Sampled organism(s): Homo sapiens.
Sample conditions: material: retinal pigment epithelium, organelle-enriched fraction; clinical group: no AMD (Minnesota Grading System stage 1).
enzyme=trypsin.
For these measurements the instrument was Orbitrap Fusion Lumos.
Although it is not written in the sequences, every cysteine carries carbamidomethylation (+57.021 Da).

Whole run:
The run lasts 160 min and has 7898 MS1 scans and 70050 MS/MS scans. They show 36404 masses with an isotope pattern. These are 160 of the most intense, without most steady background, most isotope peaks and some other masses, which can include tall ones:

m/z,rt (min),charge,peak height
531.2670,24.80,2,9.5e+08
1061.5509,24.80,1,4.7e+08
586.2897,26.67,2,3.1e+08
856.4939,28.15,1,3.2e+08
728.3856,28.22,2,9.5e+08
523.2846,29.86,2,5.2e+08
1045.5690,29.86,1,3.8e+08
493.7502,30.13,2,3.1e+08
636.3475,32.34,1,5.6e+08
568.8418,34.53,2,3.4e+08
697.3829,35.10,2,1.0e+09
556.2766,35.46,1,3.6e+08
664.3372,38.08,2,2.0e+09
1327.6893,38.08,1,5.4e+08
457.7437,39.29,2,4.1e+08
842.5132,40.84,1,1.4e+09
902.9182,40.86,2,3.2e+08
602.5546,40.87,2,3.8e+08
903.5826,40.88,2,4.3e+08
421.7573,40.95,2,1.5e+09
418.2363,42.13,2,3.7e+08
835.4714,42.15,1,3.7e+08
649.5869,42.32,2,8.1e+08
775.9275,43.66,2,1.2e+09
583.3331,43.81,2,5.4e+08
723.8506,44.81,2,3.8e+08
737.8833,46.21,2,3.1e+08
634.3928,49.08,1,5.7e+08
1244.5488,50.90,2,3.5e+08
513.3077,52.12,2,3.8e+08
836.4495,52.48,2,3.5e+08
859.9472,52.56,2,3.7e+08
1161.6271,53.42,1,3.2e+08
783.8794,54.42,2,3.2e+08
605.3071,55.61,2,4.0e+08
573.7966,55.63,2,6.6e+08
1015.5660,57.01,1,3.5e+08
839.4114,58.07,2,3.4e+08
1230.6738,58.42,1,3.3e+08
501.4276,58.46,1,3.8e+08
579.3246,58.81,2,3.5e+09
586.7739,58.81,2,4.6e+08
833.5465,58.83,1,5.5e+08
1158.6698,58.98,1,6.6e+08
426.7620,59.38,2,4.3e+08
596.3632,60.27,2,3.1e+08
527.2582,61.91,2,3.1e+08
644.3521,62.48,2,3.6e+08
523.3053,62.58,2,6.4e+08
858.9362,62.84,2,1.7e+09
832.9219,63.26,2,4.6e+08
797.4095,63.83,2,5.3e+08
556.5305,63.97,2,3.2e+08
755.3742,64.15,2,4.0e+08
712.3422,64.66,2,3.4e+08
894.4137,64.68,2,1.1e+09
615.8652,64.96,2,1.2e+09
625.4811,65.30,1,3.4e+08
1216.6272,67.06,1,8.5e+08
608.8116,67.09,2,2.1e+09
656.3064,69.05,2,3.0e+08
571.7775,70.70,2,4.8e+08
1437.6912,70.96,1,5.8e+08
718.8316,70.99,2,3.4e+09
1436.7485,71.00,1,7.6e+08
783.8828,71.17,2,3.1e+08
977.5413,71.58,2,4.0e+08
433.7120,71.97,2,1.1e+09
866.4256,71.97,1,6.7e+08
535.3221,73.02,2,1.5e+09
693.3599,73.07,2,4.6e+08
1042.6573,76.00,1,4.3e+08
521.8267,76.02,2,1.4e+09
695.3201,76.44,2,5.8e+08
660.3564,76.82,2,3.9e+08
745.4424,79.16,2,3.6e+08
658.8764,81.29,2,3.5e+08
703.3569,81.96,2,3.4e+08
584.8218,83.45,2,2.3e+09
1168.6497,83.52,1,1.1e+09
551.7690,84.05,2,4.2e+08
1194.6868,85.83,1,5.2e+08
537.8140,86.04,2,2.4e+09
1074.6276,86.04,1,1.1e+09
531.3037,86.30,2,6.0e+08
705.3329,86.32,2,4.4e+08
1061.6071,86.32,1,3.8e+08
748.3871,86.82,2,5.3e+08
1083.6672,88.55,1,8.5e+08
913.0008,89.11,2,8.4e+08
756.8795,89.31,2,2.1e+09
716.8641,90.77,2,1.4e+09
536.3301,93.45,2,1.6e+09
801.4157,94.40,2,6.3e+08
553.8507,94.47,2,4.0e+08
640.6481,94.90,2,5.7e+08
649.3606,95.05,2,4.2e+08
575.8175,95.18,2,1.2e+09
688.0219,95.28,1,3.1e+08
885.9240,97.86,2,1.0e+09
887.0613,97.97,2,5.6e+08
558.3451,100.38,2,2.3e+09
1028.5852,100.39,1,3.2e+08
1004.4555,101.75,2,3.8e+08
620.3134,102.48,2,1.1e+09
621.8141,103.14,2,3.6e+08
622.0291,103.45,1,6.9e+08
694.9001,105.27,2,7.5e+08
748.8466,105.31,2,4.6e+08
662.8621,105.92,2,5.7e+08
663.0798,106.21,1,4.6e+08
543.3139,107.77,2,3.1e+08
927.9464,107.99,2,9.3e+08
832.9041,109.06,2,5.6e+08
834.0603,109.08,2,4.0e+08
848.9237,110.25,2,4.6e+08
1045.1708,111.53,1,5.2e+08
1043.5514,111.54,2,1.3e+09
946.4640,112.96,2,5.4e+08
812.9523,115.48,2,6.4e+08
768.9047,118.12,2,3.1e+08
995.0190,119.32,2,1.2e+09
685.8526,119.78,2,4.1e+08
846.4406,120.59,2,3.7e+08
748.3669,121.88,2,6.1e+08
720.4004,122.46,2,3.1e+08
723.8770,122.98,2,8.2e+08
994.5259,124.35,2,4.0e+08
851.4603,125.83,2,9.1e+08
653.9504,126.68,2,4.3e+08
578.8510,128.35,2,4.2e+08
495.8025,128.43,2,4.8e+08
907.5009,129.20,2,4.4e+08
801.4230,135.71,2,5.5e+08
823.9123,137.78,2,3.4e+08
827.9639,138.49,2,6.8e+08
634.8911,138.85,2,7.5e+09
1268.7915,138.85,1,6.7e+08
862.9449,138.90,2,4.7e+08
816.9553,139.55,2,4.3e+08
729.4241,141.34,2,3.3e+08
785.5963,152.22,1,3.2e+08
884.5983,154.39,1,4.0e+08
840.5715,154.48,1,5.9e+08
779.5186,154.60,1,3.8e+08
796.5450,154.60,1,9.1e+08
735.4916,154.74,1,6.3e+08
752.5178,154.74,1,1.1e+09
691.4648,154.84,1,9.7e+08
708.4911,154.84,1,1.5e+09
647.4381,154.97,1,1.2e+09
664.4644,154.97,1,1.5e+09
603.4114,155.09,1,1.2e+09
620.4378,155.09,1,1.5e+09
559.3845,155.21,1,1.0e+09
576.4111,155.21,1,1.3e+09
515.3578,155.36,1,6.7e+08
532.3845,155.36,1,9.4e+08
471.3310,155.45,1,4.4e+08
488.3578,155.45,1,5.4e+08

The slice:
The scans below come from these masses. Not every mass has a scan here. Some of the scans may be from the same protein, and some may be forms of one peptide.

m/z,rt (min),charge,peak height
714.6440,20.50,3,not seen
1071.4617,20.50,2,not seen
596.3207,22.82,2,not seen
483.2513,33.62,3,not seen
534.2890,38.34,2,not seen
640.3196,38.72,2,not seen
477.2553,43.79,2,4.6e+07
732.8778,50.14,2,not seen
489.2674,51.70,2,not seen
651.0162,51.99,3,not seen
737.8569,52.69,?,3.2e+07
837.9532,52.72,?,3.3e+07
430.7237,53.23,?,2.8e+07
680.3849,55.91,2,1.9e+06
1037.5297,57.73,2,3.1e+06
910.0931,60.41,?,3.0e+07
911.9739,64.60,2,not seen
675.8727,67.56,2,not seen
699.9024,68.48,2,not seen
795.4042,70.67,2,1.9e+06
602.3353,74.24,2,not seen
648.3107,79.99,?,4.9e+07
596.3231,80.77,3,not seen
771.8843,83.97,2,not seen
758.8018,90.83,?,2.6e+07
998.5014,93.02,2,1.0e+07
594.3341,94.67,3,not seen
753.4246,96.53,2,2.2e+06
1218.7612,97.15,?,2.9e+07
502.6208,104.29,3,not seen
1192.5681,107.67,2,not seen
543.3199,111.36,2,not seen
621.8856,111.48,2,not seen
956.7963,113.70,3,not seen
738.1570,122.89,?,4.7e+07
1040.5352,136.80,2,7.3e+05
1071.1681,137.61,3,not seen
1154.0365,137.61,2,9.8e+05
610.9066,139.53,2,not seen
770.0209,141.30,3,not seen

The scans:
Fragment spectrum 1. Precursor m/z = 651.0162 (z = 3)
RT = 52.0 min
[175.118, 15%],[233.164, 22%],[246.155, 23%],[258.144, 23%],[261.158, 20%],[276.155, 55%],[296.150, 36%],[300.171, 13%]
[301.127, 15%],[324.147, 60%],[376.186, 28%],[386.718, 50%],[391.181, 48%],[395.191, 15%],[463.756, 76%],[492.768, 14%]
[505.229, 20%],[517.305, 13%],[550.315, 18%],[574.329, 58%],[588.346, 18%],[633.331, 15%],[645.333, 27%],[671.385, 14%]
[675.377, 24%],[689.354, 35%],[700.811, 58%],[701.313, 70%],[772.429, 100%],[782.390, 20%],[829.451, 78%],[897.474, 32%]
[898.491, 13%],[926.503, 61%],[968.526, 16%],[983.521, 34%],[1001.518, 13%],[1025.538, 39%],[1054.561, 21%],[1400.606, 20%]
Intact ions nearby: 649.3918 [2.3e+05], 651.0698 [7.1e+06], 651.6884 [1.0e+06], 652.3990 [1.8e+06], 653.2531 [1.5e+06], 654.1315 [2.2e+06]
Candidate: KVQFAPPEAGPGPSAQTIR
Match confidence: confident, 99%
From: Arrestin-C (ARR3, P36575)
Fragment matches:
ion	m/z
y7	772.43
y8	829.45
y9^2+	463.76
y9	926.50
b5	574.33
y7^2+	386.72
b10	1025.54
y14^2+	689.35
y10	983.52
b8	897.47
p-NH3^3+	645.33
y6	675.38
y11	1054.56
y5	588.35
b9	968.53
int(APPE)	395.19
y1	175.12
b6	671.39
y4	517.31

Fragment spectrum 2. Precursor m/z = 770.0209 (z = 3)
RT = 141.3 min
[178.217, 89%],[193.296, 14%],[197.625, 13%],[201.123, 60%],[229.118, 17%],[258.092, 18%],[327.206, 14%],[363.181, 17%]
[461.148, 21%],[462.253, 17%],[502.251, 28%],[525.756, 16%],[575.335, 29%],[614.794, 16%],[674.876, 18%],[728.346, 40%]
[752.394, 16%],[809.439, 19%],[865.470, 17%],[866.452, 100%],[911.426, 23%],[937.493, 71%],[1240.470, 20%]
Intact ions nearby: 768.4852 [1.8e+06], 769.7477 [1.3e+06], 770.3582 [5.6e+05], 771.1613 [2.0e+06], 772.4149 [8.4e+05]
Candidate: N[+0.9840]GAGCPCPQLDSLAGSFLVMGR
Match confidence: fairly confident, 90%
From: Secreted frizzled-related protein 5 (SFRP5, Q5T4F7)
Fragment matches:
ion	m/z
y8	866.45
y9	937.49
int(SL)	201.12
y5	575.34
b5	461.15
b12-H2O	1240.47
y7	809.44
int(CP)	258.09
int(LD)	229.12
y3	363.18
y4	462.25

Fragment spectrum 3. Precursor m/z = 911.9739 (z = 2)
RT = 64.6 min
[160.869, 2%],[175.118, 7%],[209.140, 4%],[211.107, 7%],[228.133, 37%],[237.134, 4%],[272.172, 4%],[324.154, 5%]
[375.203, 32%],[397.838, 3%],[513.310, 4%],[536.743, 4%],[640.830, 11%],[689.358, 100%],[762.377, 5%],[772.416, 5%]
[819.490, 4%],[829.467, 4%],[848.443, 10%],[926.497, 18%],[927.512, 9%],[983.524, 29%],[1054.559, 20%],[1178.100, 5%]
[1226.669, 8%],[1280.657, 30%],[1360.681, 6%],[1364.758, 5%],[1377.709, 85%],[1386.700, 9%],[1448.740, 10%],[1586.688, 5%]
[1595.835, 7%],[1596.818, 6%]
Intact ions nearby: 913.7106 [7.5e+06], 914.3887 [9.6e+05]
Against scan 1, the neutral mass is about 128.09 Da lighter. Shared peaks include scan 1's y1, y9, y10, y11 and y14^2+.
Candidate: VQFAPPEAGPGPSAQTIR
Match confidence: confident, 99%
From: Arrestin-C (ARR3, P36575)
Fragment matches:
ion	m/z
y14^2+	689.36
y14	1377.71
b2	228.13
b3	375.20
y13	1280.66
y10	983.52
y11	1054.56
y9	926.50
y13^2+	640.83
y15	1448.74
y1	175.12
b2-NH3	211.11
y14-NH3	1360.68
int(PPE)	324.15

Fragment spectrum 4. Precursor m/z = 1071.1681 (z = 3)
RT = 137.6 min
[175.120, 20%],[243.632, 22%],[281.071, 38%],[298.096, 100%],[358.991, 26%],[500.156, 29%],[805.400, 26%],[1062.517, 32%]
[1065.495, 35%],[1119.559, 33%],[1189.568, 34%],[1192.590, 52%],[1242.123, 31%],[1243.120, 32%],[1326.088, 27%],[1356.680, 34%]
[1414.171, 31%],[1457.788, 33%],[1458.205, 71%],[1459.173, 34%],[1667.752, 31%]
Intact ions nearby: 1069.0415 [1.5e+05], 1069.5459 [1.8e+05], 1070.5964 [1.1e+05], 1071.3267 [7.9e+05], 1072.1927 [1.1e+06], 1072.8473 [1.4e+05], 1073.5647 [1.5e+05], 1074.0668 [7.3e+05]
Candidate: CHSDTQVFLCSLFAPVCLDRPIYPCR
Match confidence: fairly confident, 90%
From: Secreted frizzled-related protein 5 (SFRP5, Q5T4F7)
Fragment matches:
ion	m/z
b2	298.10
y19^2+	1192.59
p-NH3^3+	1065.50
y22^2+	1356.68
y17^2+	1062.52
y20^2+	1242.12
y23^2+	1414.17
b4	500.16
y6	805.40
y1	175.12

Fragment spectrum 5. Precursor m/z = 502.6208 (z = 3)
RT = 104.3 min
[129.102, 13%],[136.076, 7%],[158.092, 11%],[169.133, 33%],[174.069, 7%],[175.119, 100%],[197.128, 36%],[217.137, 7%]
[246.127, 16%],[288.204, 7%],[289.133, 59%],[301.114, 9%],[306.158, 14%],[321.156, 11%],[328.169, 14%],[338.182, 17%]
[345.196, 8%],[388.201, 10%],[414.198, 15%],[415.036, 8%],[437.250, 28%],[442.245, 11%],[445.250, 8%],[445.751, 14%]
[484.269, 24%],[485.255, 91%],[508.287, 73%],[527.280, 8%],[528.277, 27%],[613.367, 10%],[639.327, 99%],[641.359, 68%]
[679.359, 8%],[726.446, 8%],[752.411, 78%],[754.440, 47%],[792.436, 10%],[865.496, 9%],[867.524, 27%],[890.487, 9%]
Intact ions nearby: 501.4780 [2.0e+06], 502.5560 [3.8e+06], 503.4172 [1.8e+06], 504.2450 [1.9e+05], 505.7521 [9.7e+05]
Candidate: KVDGQLLLMAVYR
Match confidence: confident, 99%
From: Secreted frizzled-related protein 5 (SFRP5, Q5T4F7)
Fragment matches:
ion	m/z
y1	175.12
y5	639.33
y6	752.41
y4	508.29
b6	641.36
b7	754.44
y3	437.25
b8	867.52
b5	528.28
y2	338.18
int(DGQL)	414.20
y1-NH3	158.09
y2-NH3	321.16
a6	613.37
y7	865.50
int(DGQ)	301.11
a7	726.45
imm Y	136.08

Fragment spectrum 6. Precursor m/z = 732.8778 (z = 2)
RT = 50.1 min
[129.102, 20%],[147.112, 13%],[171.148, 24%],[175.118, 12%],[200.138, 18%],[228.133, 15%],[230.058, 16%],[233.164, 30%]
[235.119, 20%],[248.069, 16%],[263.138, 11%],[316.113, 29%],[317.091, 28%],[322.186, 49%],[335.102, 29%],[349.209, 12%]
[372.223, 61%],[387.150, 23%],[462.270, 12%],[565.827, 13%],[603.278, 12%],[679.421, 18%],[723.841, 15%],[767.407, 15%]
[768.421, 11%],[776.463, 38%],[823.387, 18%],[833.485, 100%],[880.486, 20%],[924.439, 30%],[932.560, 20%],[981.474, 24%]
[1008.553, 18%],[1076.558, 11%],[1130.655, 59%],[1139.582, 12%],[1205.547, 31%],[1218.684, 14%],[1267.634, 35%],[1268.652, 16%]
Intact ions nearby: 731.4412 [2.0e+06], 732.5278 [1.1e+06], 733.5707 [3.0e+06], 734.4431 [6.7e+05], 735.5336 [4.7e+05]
Candidate: CSSPTVGPPPLPQK
Match confidence: confident, 99%
From: Liprin-beta-2 (PPFIBP2, Q8ND30)
Fragment matches:
ion	m/z
y8	833.49
y3	372.22
y11	1130.66
y7	776.46
b3	335.10
b3-H2O	317.09
y9	932.56
y1-H2O	129.10
y6	679.42
b2	248.07
b2-H2O	230.06
y11^2+	565.83
y1	147.11

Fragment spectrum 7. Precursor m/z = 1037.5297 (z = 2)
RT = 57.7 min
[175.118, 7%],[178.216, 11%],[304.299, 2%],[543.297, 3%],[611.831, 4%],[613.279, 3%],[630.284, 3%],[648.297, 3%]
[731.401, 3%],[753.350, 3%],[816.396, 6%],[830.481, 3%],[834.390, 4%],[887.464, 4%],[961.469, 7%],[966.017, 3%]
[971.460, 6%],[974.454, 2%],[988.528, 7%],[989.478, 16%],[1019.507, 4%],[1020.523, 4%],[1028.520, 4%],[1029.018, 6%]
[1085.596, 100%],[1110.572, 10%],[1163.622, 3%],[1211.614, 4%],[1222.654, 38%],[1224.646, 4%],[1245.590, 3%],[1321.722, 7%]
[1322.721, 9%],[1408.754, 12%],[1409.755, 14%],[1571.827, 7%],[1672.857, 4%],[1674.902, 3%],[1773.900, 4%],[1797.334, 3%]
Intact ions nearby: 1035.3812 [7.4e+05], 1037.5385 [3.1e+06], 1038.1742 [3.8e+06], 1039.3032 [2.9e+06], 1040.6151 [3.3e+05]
Candidate: GSGVTTYSVHPGTVQSELVR
Match confidence: confident, 99%
From: Retinol dehydrogenase 11 (RDH11, Q8TC12)
Fragment matches:
ion	m/z
y10	1085.60
y11	1222.65
b10	989.48
y13 isotope	1409.76
y13	1408.75
y12 isotope	1322.72
a10	961.47
y9	988.53
y14	1571.83
y12	1321.72
y1	175.12
b10-H2O	971.46
p-NH3^2+	1029.02
y16	1773.90
p-H2O^2+	1028.52
y16^2+	887.46
b9-H2O	834.39
y11^2+	611.83
y15	1672.86
b7-H2O	648.30
y6	731.40
b8	753.35
y7	830.48
y10^2+	543.30

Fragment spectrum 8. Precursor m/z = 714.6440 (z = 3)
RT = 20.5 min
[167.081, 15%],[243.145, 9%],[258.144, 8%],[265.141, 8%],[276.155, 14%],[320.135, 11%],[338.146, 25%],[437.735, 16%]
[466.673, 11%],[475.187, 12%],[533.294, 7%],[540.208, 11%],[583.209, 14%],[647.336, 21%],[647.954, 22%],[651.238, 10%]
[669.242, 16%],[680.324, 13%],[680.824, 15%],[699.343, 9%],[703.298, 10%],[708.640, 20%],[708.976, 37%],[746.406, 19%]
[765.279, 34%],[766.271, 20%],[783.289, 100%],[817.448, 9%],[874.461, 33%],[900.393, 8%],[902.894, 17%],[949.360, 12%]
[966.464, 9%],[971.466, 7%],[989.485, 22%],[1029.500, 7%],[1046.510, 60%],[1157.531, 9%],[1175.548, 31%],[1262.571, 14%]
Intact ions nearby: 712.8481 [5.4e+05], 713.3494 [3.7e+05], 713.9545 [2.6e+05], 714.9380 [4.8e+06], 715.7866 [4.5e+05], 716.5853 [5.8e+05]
Candidate: EAHSDENPSEGDGAVNKEEK
Match confidence: confident, 99%
From: Rho guanine nucleotide exchange factor 12 (ARHGEF12, Q9NZN5)
Fragment matches:
ion	m/z
b7	783.29
y10	1046.51
p-NH3^3+	708.98
b7-H2O	765.28
y8	874.46
y11	1175.55
b3	338.15
y9	989.49
y18^3+	647.95
y5	647.34
b7-NH3	766.27
p-H2O^3+	708.64
y6	746.41
y17^2+	902.89
y8^2+	437.74
b6	669.24
y13^2+ isotope	680.82
y2	276.16
y12	1262.57
y13^2+	680.32
b9-H2O	949.36
b9-H2O^2+	475.19
b3-H2O	320.14
b5	540.21
b6-H2O	651.24
int(NK)	243.15
y11-H2O	1157.53
y7	817.45
y2-H2O	258.14
y9-H2O	971.47
y4	533.29
y10-NH3	1029.50

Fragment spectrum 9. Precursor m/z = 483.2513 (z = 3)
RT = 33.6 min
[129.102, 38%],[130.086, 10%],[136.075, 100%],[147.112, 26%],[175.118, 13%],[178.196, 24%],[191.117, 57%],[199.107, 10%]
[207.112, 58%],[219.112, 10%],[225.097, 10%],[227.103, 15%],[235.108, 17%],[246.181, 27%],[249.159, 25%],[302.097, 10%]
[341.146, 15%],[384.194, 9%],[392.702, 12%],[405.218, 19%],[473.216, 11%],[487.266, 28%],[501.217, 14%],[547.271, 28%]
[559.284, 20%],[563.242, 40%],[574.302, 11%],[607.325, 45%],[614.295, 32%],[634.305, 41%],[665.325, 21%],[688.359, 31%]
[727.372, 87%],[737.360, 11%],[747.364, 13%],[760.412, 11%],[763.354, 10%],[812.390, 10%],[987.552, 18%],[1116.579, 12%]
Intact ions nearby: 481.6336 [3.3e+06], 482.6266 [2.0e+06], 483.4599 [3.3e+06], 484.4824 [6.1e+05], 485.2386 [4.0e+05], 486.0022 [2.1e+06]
Candidate: YAPENLDEQIKK
Match confidence: fairly confident, 90%
From: Complex I assembly factor ACAD9, mitochondrial (ACAD9, Q9H845)
Fragment matches:
ion	m/z
imm Y	136.08
a2	207.11
y10^2+	607.33
y1-H2O	129.10
y1	147.11
y10^3+	405.22
y8	987.55
b2	235.11
int(PEN)	341.15
y9	1116.58
y6	760.41
y1-NH3	130.09

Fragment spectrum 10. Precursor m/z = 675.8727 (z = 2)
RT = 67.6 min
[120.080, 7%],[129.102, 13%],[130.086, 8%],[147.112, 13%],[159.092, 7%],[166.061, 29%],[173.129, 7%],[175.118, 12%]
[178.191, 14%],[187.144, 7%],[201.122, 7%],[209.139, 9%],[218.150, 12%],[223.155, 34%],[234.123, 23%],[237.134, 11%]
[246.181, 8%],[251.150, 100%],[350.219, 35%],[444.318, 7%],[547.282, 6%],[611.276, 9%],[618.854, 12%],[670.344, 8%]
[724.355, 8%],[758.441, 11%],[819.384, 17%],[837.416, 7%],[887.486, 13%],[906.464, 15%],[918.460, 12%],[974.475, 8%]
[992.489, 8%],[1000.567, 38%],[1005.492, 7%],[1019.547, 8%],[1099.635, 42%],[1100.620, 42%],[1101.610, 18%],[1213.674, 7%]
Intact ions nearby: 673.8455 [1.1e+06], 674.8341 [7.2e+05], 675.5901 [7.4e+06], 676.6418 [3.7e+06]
Candidate: HLGSGYYLTLVK
Match confidence: fairly confident, 90%
From: Phospholipid-transporting ATPase ABCA7 (ABCA7, Q8IZY2)
Fragment matches:
ion	m/z
b2	251.15
y10	1100.62
a2	223.16
y1-H2O	129.10
y1	147.11
b9-H2O	974.48
y2	246.18
y1-NH3	130.09
b9	992.49
y11	1213.67
Likely interfering peptide: IHVLEAQDLIAK, 2+, precursor 675.39. Ions: y2 218.15, b3 350.22, y4 444.32, y7 758.44, y8 887.49, b8 906.46, y9 1000.57, b9 1019.55, y10 1099.64

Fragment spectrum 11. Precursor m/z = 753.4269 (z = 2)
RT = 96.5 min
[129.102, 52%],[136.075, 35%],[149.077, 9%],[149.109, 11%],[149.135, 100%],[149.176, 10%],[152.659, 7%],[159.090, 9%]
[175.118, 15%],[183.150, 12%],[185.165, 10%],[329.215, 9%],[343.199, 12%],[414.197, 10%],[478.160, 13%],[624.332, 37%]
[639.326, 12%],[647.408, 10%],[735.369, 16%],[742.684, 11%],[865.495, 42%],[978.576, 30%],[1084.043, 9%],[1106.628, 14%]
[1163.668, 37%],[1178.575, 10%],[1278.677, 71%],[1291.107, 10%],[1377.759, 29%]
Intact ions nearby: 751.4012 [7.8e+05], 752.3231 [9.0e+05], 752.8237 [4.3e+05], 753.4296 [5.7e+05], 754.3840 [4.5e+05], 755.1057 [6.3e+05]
Same neutral mass as scan 5, at another charge, but 8 min earlier. The peaks in common include scan 5's y1, y5 and y7.
Candidate: KVDGQLLLMAVYR
Match confidence: confident, 99%
From: Secreted frizzled-related protein 5 (SFRP5, Q5T4F7)
Fragment matches:
ion	m/z
y11	1278.68
y7	865.50
b6-NH3	624.33
y10	1163.67
imm Y	136.08
y8	978.58
y12	1377.76
y1	175.12
y9	1106.63
b3	343.20
y5	639.33
int(DGQL)	414.20

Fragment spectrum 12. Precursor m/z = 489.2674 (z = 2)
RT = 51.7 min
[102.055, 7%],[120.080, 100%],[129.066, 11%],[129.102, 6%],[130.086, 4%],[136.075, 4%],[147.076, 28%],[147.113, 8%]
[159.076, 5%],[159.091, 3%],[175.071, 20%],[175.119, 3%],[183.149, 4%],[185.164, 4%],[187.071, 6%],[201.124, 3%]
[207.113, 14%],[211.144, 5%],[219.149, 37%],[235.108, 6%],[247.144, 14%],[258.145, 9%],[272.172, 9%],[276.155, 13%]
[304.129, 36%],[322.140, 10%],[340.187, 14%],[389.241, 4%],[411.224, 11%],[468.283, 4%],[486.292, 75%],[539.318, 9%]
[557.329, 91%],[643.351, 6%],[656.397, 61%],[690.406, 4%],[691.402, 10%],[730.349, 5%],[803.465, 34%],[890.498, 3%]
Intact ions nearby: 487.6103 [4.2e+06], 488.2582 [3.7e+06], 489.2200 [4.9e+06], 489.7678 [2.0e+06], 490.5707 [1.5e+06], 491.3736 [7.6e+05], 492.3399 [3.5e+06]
Candidate: SSFVAPLEK
Match confidence: confident, 99%
From: Pigment epithelium-derived factor (SERPINF1, P36955)
Fragment matches:
ion	m/z
imm F	120.08
y5	557.33
y4	486.29
y6	656.40
int(FV-CO)	219.15
b3-H2O	304.13
y7	803.47
a2	147.08
b2	175.07
int(PLE)	340.19
int(SF-CO)	207.11
int(FV)	247.14
y2	276.16
int(APLE)	411.22
b3	322.14
y2-H2O	258.15
y5-H2O	539.32
y1	147.11
imm E	102.06
y1-H2O	129.10
int(SF)	235.11
int(PL)	211.14
y1-NH3	130.09
y4-H2O	468.28
int(PL-CO)	183.15
y3	389.24
y8	890.50

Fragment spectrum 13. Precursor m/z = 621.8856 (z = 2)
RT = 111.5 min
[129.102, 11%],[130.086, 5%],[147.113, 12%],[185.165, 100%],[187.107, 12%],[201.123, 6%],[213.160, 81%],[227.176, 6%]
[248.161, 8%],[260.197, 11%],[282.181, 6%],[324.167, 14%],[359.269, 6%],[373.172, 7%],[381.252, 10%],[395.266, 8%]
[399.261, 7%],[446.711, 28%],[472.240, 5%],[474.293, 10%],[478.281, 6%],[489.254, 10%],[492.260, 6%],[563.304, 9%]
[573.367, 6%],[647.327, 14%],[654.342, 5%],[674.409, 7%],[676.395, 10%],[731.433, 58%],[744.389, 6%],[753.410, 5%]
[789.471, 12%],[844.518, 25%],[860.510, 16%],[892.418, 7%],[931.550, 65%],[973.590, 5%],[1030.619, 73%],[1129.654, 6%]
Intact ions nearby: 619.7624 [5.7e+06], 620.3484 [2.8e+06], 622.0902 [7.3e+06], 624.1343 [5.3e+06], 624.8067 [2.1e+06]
Candidate: LVVSLGTVDVLK
Match confidence: confident, 99%
From: Cytochrome P450 20A1 (CYP20A1, Q6UW02)
Fragment matches:
ion	m/z
a2	185.17
b2	213.16
y10	1030.62
y9	931.55
y7	731.43
y8	844.52
y1	147.11
int(VS)	187.11
y1-H2O	129.10
y2	260.20
b4-H2O	381.25
y4	474.29
y6	674.41
int(GTVD)	373.17
b4	399.26
y3	359.27
int(SL)	201.12
y5	573.37
y1-NH3	130.09

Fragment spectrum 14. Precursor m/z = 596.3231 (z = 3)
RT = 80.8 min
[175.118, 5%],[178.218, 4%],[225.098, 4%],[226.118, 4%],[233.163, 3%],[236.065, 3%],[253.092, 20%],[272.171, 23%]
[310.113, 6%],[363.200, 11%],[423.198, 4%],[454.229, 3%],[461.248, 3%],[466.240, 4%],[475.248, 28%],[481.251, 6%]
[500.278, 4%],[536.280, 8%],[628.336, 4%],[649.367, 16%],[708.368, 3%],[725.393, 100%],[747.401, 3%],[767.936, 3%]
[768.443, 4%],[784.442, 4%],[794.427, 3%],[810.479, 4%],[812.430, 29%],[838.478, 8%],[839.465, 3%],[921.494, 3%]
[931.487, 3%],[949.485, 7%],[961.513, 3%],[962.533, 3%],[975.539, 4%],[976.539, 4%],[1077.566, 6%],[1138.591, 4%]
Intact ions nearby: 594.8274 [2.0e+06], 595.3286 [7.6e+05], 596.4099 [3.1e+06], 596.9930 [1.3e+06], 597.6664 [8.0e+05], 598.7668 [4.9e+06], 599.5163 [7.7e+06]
Candidate: DHGLLIYHIPQVEPR
Match confidence: confident, 99%
From: Small ribosomal subunit protein mS40 (MRPS18B, Q9Y676)
Fragment matches:
ion	m/z
y6	725.39
b7	812.43
b8^2+	475.25
y2	272.17
b2	253.09
b6	649.37
y6^2+	363.20
y7	838.48
b5	536.28
b8	949.49
b3	310.11
y1	175.12
y9	1138.59
y8 isotope	976.54
y8	975.54
b4	423.20
int(PQ)	226.12
a2	225.10
y5	628.34
y13^2+ isotope	768.44
y4	500.28
b8-H2O^2+	466.24
b8-H2O	931.49
a8	921.49
int(PQVE)	454.23
y6-NH3	708.37
b7-H2O	794.43
y13^2+	767.94

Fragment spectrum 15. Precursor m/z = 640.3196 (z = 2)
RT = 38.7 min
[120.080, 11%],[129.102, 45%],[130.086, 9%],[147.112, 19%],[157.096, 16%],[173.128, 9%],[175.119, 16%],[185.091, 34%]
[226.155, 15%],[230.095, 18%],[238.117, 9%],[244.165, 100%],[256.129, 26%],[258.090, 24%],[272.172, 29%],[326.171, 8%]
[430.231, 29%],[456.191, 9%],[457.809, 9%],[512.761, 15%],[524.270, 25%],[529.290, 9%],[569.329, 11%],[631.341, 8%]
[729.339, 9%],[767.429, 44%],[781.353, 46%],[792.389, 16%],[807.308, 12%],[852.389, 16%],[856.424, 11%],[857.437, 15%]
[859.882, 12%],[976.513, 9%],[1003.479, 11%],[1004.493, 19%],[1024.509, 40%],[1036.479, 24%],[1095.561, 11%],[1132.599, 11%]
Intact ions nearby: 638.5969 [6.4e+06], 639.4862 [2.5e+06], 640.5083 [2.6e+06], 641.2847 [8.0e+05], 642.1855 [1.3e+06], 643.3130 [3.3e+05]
Candidate: SPAPCPTPLDPK
Match confidence: confident, 99%
From: Phospholipid-transporting ATPase ABCA7 (ABCA7, Q8IZY2)
Fragment matches:
ion	m/z
y2	244.17
y1-H2O	129.10
y7	767.43
y9	1024.51
b2	185.09
b3	256.13
int(PTPLD)	524.27
int(PC)	258.09
b10	1036.48
y1	147.11
int(PC-CO)	230.10
a2	157.10
y9^2+	512.76
y2-H2O	226.16
y5	569.33
y10	1095.56
int(PCPT)	456.19
y1-NH3	130.09
b3-H2O	238.12
int(PLD)	326.17

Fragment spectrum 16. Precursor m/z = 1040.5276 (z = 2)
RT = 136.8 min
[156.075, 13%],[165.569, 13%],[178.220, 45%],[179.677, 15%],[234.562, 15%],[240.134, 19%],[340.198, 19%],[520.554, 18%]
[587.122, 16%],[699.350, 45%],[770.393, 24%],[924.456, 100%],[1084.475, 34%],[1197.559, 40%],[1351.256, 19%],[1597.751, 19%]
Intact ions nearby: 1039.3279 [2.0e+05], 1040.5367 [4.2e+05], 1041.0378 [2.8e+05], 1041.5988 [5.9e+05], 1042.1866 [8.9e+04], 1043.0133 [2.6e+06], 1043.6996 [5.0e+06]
Candidate: GTVLLADNVICPGAPDFLAH
Match confidence: fairly confident, 90%
From: Catechol O-methyltransferase (COMT, P21964)
Fragment matches:
ion	m/z
y9	924.46
y6	699.35
y11	1197.56
y10	1084.48
y7	770.39
y3	340.20
b3-H2O	240.13
y1	156.08

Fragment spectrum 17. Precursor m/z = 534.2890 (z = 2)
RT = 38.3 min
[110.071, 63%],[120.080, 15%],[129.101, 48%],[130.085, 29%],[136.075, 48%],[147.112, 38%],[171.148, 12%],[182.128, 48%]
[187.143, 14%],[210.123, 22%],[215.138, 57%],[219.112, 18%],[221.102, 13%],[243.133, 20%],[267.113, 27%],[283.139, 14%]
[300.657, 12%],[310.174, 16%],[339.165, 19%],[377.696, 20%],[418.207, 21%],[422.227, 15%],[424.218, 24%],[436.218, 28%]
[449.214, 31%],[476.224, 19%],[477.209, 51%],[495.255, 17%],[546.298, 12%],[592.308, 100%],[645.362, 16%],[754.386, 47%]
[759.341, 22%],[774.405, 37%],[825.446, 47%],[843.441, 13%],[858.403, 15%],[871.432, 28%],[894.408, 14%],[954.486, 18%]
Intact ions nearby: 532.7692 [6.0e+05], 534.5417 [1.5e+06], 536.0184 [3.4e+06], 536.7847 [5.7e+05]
Candidate: IEADLEHLK
Match confidence: fairly confident, 90%
From: Rho guanine nucleotide exchange factor 12 (ARHGEF12, Q9NZN5)
Fragment matches:
ion	m/z
imm H	110.07
a2	215.14
y1-H2O	129.10
y7	825.45
y1	147.11
y1-NH3	130.09
b2	243.13
y8	954.49

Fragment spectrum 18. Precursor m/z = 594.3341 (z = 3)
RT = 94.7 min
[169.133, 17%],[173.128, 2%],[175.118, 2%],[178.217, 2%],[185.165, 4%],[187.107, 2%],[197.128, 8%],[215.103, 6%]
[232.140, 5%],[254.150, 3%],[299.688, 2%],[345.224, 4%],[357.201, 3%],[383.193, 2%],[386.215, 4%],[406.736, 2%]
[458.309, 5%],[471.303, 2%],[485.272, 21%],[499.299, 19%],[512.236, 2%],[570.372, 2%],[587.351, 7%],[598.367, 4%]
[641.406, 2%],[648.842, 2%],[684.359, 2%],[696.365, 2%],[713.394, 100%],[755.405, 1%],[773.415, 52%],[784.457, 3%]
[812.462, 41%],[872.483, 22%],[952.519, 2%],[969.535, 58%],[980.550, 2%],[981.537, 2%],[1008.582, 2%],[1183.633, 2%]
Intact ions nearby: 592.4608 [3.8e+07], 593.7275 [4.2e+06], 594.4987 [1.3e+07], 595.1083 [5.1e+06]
Candidate: RTGAIVDVPVGEELLGR
Match confidence: confident, 99%
From: ATP synthase F(1) complex subunit alpha, mitochondrial (ATP5F1A, P25705)
Fragment matches:
ion	m/z
b7	713.39
y9	969.54
y7	773.42
b8	812.46
y8	872.48
y9^2+	485.27
b5	499.30
int(VP-CO)	169.13
int(VP)	197.13
y5	587.35
int(VD)	215.10
y4	458.31
y2	232.14
b6	598.37
y3	345.22
b4	386.22
int(PVG)	254.15
b7^2+	357.20
b6^2+	299.69
a5	471.30
int(PVGE)	383.19
b8^2+	406.74
y11	1183.63
a6	570.37
y1	175.12
b7-NH3	696.37
int(PVGEE)	512.24
int(VD-CO)	187.11
y9-NH3	952.52
b10	1008.58
y7-H2O	755.41

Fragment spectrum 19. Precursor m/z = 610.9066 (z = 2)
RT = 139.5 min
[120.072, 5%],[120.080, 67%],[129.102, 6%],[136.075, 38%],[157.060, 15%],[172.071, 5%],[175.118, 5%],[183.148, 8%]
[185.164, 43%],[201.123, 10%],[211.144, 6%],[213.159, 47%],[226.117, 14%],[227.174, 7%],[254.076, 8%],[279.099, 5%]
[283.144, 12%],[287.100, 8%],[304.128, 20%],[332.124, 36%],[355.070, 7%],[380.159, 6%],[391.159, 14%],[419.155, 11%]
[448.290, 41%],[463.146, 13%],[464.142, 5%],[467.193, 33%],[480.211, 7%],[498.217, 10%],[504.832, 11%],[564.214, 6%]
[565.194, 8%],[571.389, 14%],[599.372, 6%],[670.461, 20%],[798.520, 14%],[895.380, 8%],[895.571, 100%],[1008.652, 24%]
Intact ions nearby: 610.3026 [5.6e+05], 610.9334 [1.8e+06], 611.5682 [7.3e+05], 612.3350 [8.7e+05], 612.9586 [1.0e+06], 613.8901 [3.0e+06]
Candidate: VILPQVLLGLR
Match confidence: confident, 99%
From: Protein-associating with the carboxyl-terminal domain of ezrin (SCYL3, Q8IZE3)
Fragment matches:
ion	m/z
y8	895.57
b2	213.16
a2	185.16
y8^2+	448.29
y9	1008.65
y6	670.46
y7	798.52
y5	571.39
int(PQ)	226.12
y9^2+	504.83
int(LP-CO)	183.15
int(IL)	227.17
int(LP)	211.14
y1	175.12

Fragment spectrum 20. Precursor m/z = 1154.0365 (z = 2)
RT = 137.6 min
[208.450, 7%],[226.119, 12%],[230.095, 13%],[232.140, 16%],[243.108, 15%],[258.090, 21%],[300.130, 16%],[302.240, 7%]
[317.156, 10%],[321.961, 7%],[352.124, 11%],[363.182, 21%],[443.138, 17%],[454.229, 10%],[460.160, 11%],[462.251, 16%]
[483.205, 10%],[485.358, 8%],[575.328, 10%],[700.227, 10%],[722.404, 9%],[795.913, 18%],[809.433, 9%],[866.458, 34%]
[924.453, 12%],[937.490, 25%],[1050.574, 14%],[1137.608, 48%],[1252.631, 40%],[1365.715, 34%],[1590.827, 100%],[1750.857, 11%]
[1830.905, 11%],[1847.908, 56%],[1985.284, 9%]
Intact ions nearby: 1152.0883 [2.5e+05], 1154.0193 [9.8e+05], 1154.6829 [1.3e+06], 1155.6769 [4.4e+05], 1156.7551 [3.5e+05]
Against scan 2, the neutral mass is about 0.98 Da lighter. The peaks in common include that scan's y3, y4, y5, y7, y8 and y9. Moved by the same mass: scan 2's b5 to 460.16.
Candidate: NGAGCPCPQLDSLAGSFLVMGR
Match confidence: confident, 99%
From: Secreted frizzled-related protein 5 (SFRP5, Q5T4F7)
Fragment matches:
ion	m/z
y15	1590.83
y17	1847.91
y11	1137.61
y12	1252.63
y8	866.46
y13	1365.72
y9	937.49
int(CP)	258.09
y3	363.18
y15^2+	795.91
b5-NH3	443.14
y4	462.25
b4	300.13
y2	232.14
b3	243.11
y10	1050.57
int(CP-CO)	230.10
y17^2+	924.45
int(PQ)	226.12
y16	1750.86
b5	460.16
int(PCPQ)	483.21
y5	575.33
int(PQLD)	454.23
y6	722.40
y7	809.43

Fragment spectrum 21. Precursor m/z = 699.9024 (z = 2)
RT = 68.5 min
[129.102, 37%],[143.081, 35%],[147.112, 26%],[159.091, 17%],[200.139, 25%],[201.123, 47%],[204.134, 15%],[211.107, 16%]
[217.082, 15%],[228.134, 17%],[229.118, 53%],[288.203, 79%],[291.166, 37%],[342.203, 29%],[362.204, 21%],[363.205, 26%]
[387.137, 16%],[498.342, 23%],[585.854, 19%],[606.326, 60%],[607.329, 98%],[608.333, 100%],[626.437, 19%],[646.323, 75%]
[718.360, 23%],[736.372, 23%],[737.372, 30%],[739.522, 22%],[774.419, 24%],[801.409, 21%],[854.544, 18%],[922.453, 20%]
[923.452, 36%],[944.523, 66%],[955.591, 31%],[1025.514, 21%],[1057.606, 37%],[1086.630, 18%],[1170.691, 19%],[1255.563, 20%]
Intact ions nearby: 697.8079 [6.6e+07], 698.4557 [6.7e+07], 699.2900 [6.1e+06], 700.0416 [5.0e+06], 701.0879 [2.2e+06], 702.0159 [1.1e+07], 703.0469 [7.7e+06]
Candidate: EVLLGLKPCEIK
Match confidence: confident, 99%
From: Rho guanine nucleotide exchange factor 12 (ARHGEF12, Q9NZN5)
Fragment matches:
ion	m/z
y5	646.32
y8	944.52
b2	229.12
a2	201.12
y1-H2O	129.10
y9	1057.61
b3	342.20
y1	147.11
y6	774.42
y10^2+	585.85
y10	1170.69
b2-H2O	211.11

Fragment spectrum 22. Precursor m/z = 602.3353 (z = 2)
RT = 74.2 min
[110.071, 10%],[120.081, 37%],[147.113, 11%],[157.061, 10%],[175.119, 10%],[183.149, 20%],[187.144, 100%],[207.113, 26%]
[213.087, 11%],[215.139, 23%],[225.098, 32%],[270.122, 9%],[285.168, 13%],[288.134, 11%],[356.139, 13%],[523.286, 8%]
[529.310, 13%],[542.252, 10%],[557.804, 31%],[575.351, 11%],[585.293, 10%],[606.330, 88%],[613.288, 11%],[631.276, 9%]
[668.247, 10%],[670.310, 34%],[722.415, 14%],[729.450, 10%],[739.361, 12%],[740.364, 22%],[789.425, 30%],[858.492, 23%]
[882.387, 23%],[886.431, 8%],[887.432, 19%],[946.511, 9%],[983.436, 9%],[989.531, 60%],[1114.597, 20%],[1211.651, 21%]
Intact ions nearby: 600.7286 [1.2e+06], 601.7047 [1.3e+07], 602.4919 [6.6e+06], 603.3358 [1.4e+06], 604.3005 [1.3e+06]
Candidate: TIMEEQLVLK
Match confidence: fairly confident, 90%
From: Complex I assembly factor ACAD9, mitochondrial (ACAD9, Q9H845)
Fragment matches:
ion	m/z
a2	187.14
y8	989.53
b2	215.14
y7	858.49
y1	147.11
y6	729.45
Likely interfering peptide: RQPCAGPDTPIPPASHFSLSLR, 4+, precursor 601.81. Ions: y1 175.12, b2 285.17, b4 542.25, y5 575.35, b5 613.29, b6 670.31, y6 722.42, b8 882.39, y8 946.51, b9 983.44, y10 1114.60, y11 1211.65

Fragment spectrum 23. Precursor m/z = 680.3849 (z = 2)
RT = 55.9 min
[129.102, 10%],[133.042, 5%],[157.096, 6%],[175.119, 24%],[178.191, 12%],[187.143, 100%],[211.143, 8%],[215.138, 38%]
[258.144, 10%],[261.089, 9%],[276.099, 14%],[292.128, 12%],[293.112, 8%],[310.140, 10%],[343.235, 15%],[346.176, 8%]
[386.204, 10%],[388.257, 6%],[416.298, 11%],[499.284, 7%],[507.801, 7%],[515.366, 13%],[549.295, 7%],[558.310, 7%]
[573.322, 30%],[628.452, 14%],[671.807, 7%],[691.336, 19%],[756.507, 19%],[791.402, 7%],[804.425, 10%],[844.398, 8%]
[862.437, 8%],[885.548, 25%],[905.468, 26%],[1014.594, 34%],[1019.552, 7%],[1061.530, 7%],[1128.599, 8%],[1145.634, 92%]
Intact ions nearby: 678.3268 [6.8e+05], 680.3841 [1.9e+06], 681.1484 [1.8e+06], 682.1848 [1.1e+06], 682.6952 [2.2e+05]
Compared with scan 22, this peptide measures about 156.10 Da heavier. Shared peaks include that scan's b2. Shifted by that mass: that scan's y6 to 885.55 (y7 here), y7 to 1014.59 (y8 here), y8 to 1145.63 (y9 here).
Candidate: TIMEEQLVLKR
Match confidence: confident, 99%
From: Complex I assembly factor ACAD9, mitochondrial (ACAD9, Q9H845)
Fragment matches:
ion	m/z
a2	187.14
y9	1145.63
b2	215.14
y8	1014.59
y9^2+	573.32
y7	885.55
y1	175.12
y6	756.51
y5	628.45
y4	515.37
y3	416.30
int(ME)	261.09
y9-NH3	1128.60
b3	346.18
y8-NH3^2+	499.28
y8^2+	507.80

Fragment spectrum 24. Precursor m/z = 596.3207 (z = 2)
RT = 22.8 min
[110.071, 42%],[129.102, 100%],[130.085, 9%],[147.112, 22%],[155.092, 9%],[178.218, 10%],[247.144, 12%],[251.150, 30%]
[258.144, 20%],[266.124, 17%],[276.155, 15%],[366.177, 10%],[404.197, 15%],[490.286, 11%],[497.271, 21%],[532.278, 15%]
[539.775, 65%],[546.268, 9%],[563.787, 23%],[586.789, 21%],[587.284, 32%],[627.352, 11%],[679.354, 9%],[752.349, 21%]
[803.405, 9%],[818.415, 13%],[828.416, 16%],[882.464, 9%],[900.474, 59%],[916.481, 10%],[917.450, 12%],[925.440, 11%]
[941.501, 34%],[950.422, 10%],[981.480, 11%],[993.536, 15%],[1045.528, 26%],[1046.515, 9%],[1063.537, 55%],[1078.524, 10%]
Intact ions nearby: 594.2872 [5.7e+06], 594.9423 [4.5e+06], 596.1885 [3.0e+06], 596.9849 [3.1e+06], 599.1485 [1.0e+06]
Candidate: KYSSVHTIEK
Match confidence: confident, 99%
From: B-cell receptor-associated protein 29 (BCAP29, Q9UHQ4)
Fragment matches:
ion	m/z
y1-H2O	129.10
y8	900.47
y9	1063.54
imm H	110.07
b9	1045.53
y1	147.11
y2-H2O	258.14
y9^2+	532.28
y2	276.16
y4	490.29
y5	627.35
b8	916.48
y9-NH3	1046.52
y1-NH3	130.09
b7	803.41
y8-H2O	882.46

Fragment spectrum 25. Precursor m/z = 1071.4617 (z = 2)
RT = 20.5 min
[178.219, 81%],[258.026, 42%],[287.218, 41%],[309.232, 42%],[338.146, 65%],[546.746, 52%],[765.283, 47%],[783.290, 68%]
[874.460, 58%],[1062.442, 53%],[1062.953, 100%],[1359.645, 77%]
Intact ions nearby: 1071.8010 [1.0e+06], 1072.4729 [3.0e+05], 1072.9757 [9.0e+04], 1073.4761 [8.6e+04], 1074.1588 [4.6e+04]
Same neutral mass as scan 8, at another charge and at about the same time. Recurring here: that scan's b3, b7 and y8.
Candidate: EAHSDENPSEGDGAVNKEEK
Match confidence: tentative, 60%
Other contenders: none of these, tentative, 40%
From: Rho guanine nucleotide exchange factor 12 (ARHGEF12, Q9NZN5), if the peptide is right
Fragment matches:
ion	m/z
p-NH3^2+	1062.95
y13	1359.65
b7	783.29
b3	338.15
y8	874.46
p-H2O^2+	1062.44
b7-H2O	765.28

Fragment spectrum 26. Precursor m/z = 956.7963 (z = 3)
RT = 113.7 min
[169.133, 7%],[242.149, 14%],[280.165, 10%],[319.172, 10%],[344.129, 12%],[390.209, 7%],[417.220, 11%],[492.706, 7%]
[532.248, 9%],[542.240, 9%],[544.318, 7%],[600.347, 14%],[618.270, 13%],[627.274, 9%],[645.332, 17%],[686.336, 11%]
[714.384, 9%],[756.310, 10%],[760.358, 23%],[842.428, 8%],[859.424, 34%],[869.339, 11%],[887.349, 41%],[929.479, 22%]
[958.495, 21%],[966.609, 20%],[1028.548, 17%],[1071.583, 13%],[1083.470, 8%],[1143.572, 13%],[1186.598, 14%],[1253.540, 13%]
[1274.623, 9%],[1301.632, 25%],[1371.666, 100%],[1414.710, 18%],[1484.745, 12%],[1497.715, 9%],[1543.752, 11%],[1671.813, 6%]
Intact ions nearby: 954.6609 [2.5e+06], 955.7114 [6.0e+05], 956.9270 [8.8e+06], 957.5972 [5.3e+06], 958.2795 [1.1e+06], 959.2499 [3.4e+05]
Candidate: CQTHQTMPVTSILPMDVSQNPLASGR
Match confidence: confident, 99%
From: Visual pigment-like receptor peropsin (RRH, O14718)
Fragment matches:
ion	m/z
y13	1371.67
b7	887.35
y9	929.48
y10	1028.55
y6	600.35
b11-H2O	1253.54
y11	1143.57
y14	1484.75
int(PMD)	344.13
y13^2+	686.34
b7-H2O	869.34
b6	756.31
y3	319.17
y7	714.38
b9^2+	542.24
y12	1274.62
b11-H2O^2+	627.27
b13	1497.72
b9	1083.47
b8^2+	492.71
y4	390.21

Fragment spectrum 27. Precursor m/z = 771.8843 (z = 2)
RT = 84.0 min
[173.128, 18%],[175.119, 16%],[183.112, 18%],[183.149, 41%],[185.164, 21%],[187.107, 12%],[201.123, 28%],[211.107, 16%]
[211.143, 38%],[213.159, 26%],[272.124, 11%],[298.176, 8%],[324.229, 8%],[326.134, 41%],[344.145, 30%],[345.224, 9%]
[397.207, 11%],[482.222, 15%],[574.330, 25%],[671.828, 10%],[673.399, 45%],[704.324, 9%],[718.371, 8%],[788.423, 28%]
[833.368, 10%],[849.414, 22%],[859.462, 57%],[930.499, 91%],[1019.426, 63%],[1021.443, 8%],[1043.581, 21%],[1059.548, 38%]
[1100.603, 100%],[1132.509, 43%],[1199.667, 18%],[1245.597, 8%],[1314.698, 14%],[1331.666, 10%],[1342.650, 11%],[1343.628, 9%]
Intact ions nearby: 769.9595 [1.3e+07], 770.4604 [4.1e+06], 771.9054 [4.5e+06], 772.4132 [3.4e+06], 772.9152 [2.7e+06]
Candidate: SLPLLGEEDEDVAR
Match confidence: confident, 99%
From: Phospholipid-transporting ATPase ABCA7 (ABCA7, Q8IZY2)
Fragment matches:
ion	m/z
y9	1019.43
y10	1132.51
b2	201.12
a2	173.13
b2-H2O	183.11
y1	175.12
y12	1342.65
y7	833.37
y12^2+	671.83
y3	345.22
y6	704.32
b3	298.18
y11	1245.60
int(LPL)	324.23
Likely interfering peptide: EVDVGLAADVGTLQR, 2+, precursor 771.91. Ions: b3 344.15, y5 574.33, y6 673.40, y7 788.42, y8 859.46, y9 930.50, y10 1043.58, y11 1100.60, y12 1199.67, y13 1314.70

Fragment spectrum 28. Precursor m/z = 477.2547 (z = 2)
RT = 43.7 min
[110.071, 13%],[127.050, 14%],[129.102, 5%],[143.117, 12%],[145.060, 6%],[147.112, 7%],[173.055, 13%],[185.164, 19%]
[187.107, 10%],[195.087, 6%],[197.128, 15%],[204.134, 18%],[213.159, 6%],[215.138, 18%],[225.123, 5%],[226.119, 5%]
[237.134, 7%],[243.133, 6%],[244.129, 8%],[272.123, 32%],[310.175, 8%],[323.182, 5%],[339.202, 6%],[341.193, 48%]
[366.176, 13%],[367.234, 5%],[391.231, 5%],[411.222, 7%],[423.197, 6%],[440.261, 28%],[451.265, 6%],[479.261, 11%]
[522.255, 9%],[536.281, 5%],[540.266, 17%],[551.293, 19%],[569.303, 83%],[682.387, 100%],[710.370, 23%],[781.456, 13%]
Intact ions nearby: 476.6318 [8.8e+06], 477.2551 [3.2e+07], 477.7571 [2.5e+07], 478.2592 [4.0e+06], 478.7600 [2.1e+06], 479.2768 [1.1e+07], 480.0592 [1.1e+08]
Candidate: no confident match

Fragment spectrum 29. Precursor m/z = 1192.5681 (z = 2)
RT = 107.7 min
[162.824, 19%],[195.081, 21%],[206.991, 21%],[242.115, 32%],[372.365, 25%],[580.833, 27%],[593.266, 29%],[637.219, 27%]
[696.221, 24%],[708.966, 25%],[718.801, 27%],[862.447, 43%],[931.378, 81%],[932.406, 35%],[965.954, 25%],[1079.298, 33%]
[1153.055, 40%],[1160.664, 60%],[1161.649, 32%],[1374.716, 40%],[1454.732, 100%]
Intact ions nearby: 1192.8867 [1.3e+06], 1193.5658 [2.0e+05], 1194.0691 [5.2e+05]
Candidate: no confident match

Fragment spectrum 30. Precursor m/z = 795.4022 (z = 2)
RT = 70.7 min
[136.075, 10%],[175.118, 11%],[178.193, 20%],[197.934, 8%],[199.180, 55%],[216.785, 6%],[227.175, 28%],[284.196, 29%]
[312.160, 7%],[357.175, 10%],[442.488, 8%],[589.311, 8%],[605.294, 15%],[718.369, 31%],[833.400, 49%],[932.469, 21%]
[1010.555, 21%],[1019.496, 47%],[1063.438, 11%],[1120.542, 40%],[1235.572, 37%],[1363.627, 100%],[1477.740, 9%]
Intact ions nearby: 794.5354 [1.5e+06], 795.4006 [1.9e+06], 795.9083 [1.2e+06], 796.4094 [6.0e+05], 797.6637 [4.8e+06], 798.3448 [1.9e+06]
Candidate: ILGADTSVDLE[+14.0157]ETGR
Match confidence: tentative, 45%
Other contenders: ILGADTSVDLEE[+14.0157]TGR, tentative, 40%; none of these, doubtful, 15%
From: ATP synthase F(1) complex subunit alpha, mitochondrial (ATP5F1A, P25705)
Fragment matches, taking the likeliest candidate:
ion	m/z
y13	1363.63
a2	199.18
y7	833.40
y9	1019.50
y10	1120.54
y11	1235.57
y6	718.37
b3	284.20
b2	227.18
y8	932.47
y5	605.29
y1	175.12
int(LGAD)	357.18

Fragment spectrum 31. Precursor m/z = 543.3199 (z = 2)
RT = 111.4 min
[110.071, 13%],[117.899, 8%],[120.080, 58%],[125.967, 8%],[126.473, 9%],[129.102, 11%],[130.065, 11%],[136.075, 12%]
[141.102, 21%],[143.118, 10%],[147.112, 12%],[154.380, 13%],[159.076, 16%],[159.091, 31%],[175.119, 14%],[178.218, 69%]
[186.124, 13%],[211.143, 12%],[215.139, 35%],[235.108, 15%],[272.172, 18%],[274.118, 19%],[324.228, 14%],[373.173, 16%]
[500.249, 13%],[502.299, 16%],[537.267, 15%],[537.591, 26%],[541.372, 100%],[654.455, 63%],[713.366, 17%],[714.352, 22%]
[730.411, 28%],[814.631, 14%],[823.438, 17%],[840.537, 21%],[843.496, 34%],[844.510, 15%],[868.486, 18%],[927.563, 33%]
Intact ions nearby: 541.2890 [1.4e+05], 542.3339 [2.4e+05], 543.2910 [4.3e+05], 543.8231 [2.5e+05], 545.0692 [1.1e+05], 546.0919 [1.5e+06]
Candidate: ASSWLPLLAK
Match confidence: confident, 99%
From: Secreted frizzled-related protein 5 (SFRP5, Q5T4F7)
Fragment matches:
ion	m/z
y5	541.37
y6	654.46
y8	927.56
imm W	159.09
y7	840.54
b8	868.49
b2	159.08
int(LPL)	324.23
y1	147.11
y1-H2O	129.10

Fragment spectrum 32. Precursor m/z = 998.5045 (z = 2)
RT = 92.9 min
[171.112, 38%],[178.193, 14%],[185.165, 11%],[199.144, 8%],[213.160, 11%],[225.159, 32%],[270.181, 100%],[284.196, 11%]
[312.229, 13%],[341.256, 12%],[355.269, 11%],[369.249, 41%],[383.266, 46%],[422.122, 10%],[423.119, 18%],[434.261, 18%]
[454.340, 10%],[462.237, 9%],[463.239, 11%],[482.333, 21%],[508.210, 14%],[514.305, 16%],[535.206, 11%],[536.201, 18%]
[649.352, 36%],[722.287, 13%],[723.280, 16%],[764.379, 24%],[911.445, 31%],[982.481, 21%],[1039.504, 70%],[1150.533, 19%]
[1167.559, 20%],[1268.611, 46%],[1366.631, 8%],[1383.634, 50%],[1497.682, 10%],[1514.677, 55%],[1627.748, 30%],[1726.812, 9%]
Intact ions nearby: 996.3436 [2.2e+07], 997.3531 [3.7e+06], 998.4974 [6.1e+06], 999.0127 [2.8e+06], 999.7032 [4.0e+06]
Candidate: VAVVLMDTQGAFDSQSTVK
Match confidence: confident, 99%
From: Atlastin-3 (ATL3, Q6DD88)
Fragment matches:
ion	m/z
b3	270.18
y10	1039.50
y14	1514.68
y13	1383.63
y12	1268.61
int(AVVL)	383.27
b4	369.25
b2	171.11
y6	649.35
y8	911.45
y15	1627.75
y7	764.38
y9	982.48
b5	482.33
y11	1167.56
y11-NH3	1150.53
y4	434.26
int(VVL)	312.23
a4	341.26
int(VL)	213.16
int(VL-CO)	185.17
a5	454.34
int(VV)	199.14

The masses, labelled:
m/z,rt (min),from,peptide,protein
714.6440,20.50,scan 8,EAHSDENPSEGDGAVNKEEK,ARHGEF12
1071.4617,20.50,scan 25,EAHSDENPSEGDGAVNKEEK (uncertain),"ARHGEF12, if the peptide is right"
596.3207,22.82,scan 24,KYSSVHTIEK,BCAP29
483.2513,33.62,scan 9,YAPENLDEQIKK,ACAD9
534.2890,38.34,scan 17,IEADLEHLK,ARHGEF12
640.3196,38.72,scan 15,SPAPCPTPLDPK,ABCA7
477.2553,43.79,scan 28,unknown,-
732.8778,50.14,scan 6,CSSPTVGPPPLPQK,PPFIBP2
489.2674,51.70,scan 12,SSFVAPLEK,SERPINF1
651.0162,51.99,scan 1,KVQFAPPEAGPGPSAQTIR,ARR3
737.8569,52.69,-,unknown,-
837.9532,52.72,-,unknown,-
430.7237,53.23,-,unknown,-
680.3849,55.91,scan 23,TIMEEQLVLKR,ACAD9
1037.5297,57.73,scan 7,GSGVTTYSVHPGTVQSELVR,RDH11
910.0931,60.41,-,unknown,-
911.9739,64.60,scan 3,VQFAPPEAGPGPSAQTIR,ARR3
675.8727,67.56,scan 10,HLGSGYYLTLVK,ABCA7
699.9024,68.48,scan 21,EVLLGLKPCEIK,ARHGEF12
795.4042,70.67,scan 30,ILGADTSVDLE[+14.0157]ETGR (site uncertain),ATP5F1A
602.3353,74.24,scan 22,TIMEEQLVLK,ACAD9
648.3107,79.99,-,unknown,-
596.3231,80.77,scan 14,DHGLLIYHIPQVEPR,MRPS18B
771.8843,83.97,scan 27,SLPLLGEEDEDVAR,ABCA7
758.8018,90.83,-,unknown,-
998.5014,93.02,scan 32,VAVVLMDTQGAFDSQSTVK,ATL3
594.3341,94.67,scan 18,RTGAIVDVPVGEELLGR,ATP5F1A
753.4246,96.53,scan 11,KVDGQLLLMAVYR,SFRP5
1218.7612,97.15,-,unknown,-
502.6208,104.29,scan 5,KVDGQLLLMAVYR,SFRP5
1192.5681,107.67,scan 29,unknown,-
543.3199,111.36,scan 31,ASSWLPLLAK,SFRP5
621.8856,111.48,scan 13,LVVSLGTVDVLK,CYP20A1
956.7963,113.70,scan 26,CQTHQTMPVTSILPMDVSQNPLASGR,RRH
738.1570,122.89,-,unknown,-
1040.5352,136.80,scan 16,GTVLLADNVICPGAPDFLAH,COMT
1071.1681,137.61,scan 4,CHSDTQVFLCSLFAPVCLDRPIYPCR,SFRP5
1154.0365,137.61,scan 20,NGAGCPCPQLDSLAGSFLVMGR,SFRP5
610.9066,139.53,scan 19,VILPQVLLGLR,SCYL3
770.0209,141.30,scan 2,N[+0.9840]GAGCPCPQLDSLAGSFLVMGR,SFRP5

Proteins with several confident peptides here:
- Scans 1 and 3: 2 peptides of Arrestin-C (ARR3, P36575). These scans cover residues 167-185 of its 388 residues.
- Scans 2, 4, 5, 11, 20 and 31: 4 peptides of Secreted frizzled-related protein 5 (SFRP5, Q5T4F7). These scans cover residues 89-98, 100-125 and 249-283 of its 317 residues.
- Scans 8, 17 and 21: 3 peptides of Rho guanine nucleotide exchange factor 12 (ARHGEF12, Q9NZN5). These scans cover residues 776-787, 1386-1405 and 1510-1518 of its 1544 residues. Scan 25 may belong here too.
- Scans 9, 22 and 23: 3 peptides of Complex I assembly factor ACAD9, mitochondrial (ACAD9, Q9H845). These scans cover residues 522-532 and 589-600 of its 621 residues.
- Scans 10, 15 and 27: 3 peptides of Phospholipid-transporting ATPase ABCA7 (ABCA7, Q8IZY2). These scans cover residues 782-793, 1028-1039 and 1765-1778 of its 2146 residues.
- Scans 18 and 30: 2 peptides of ATP synthase F(1) complex subunit alpha, mitochondrial (ATP5F1A, P25705). These scans cover residues 59-73 and 133-149 of its 553 residues.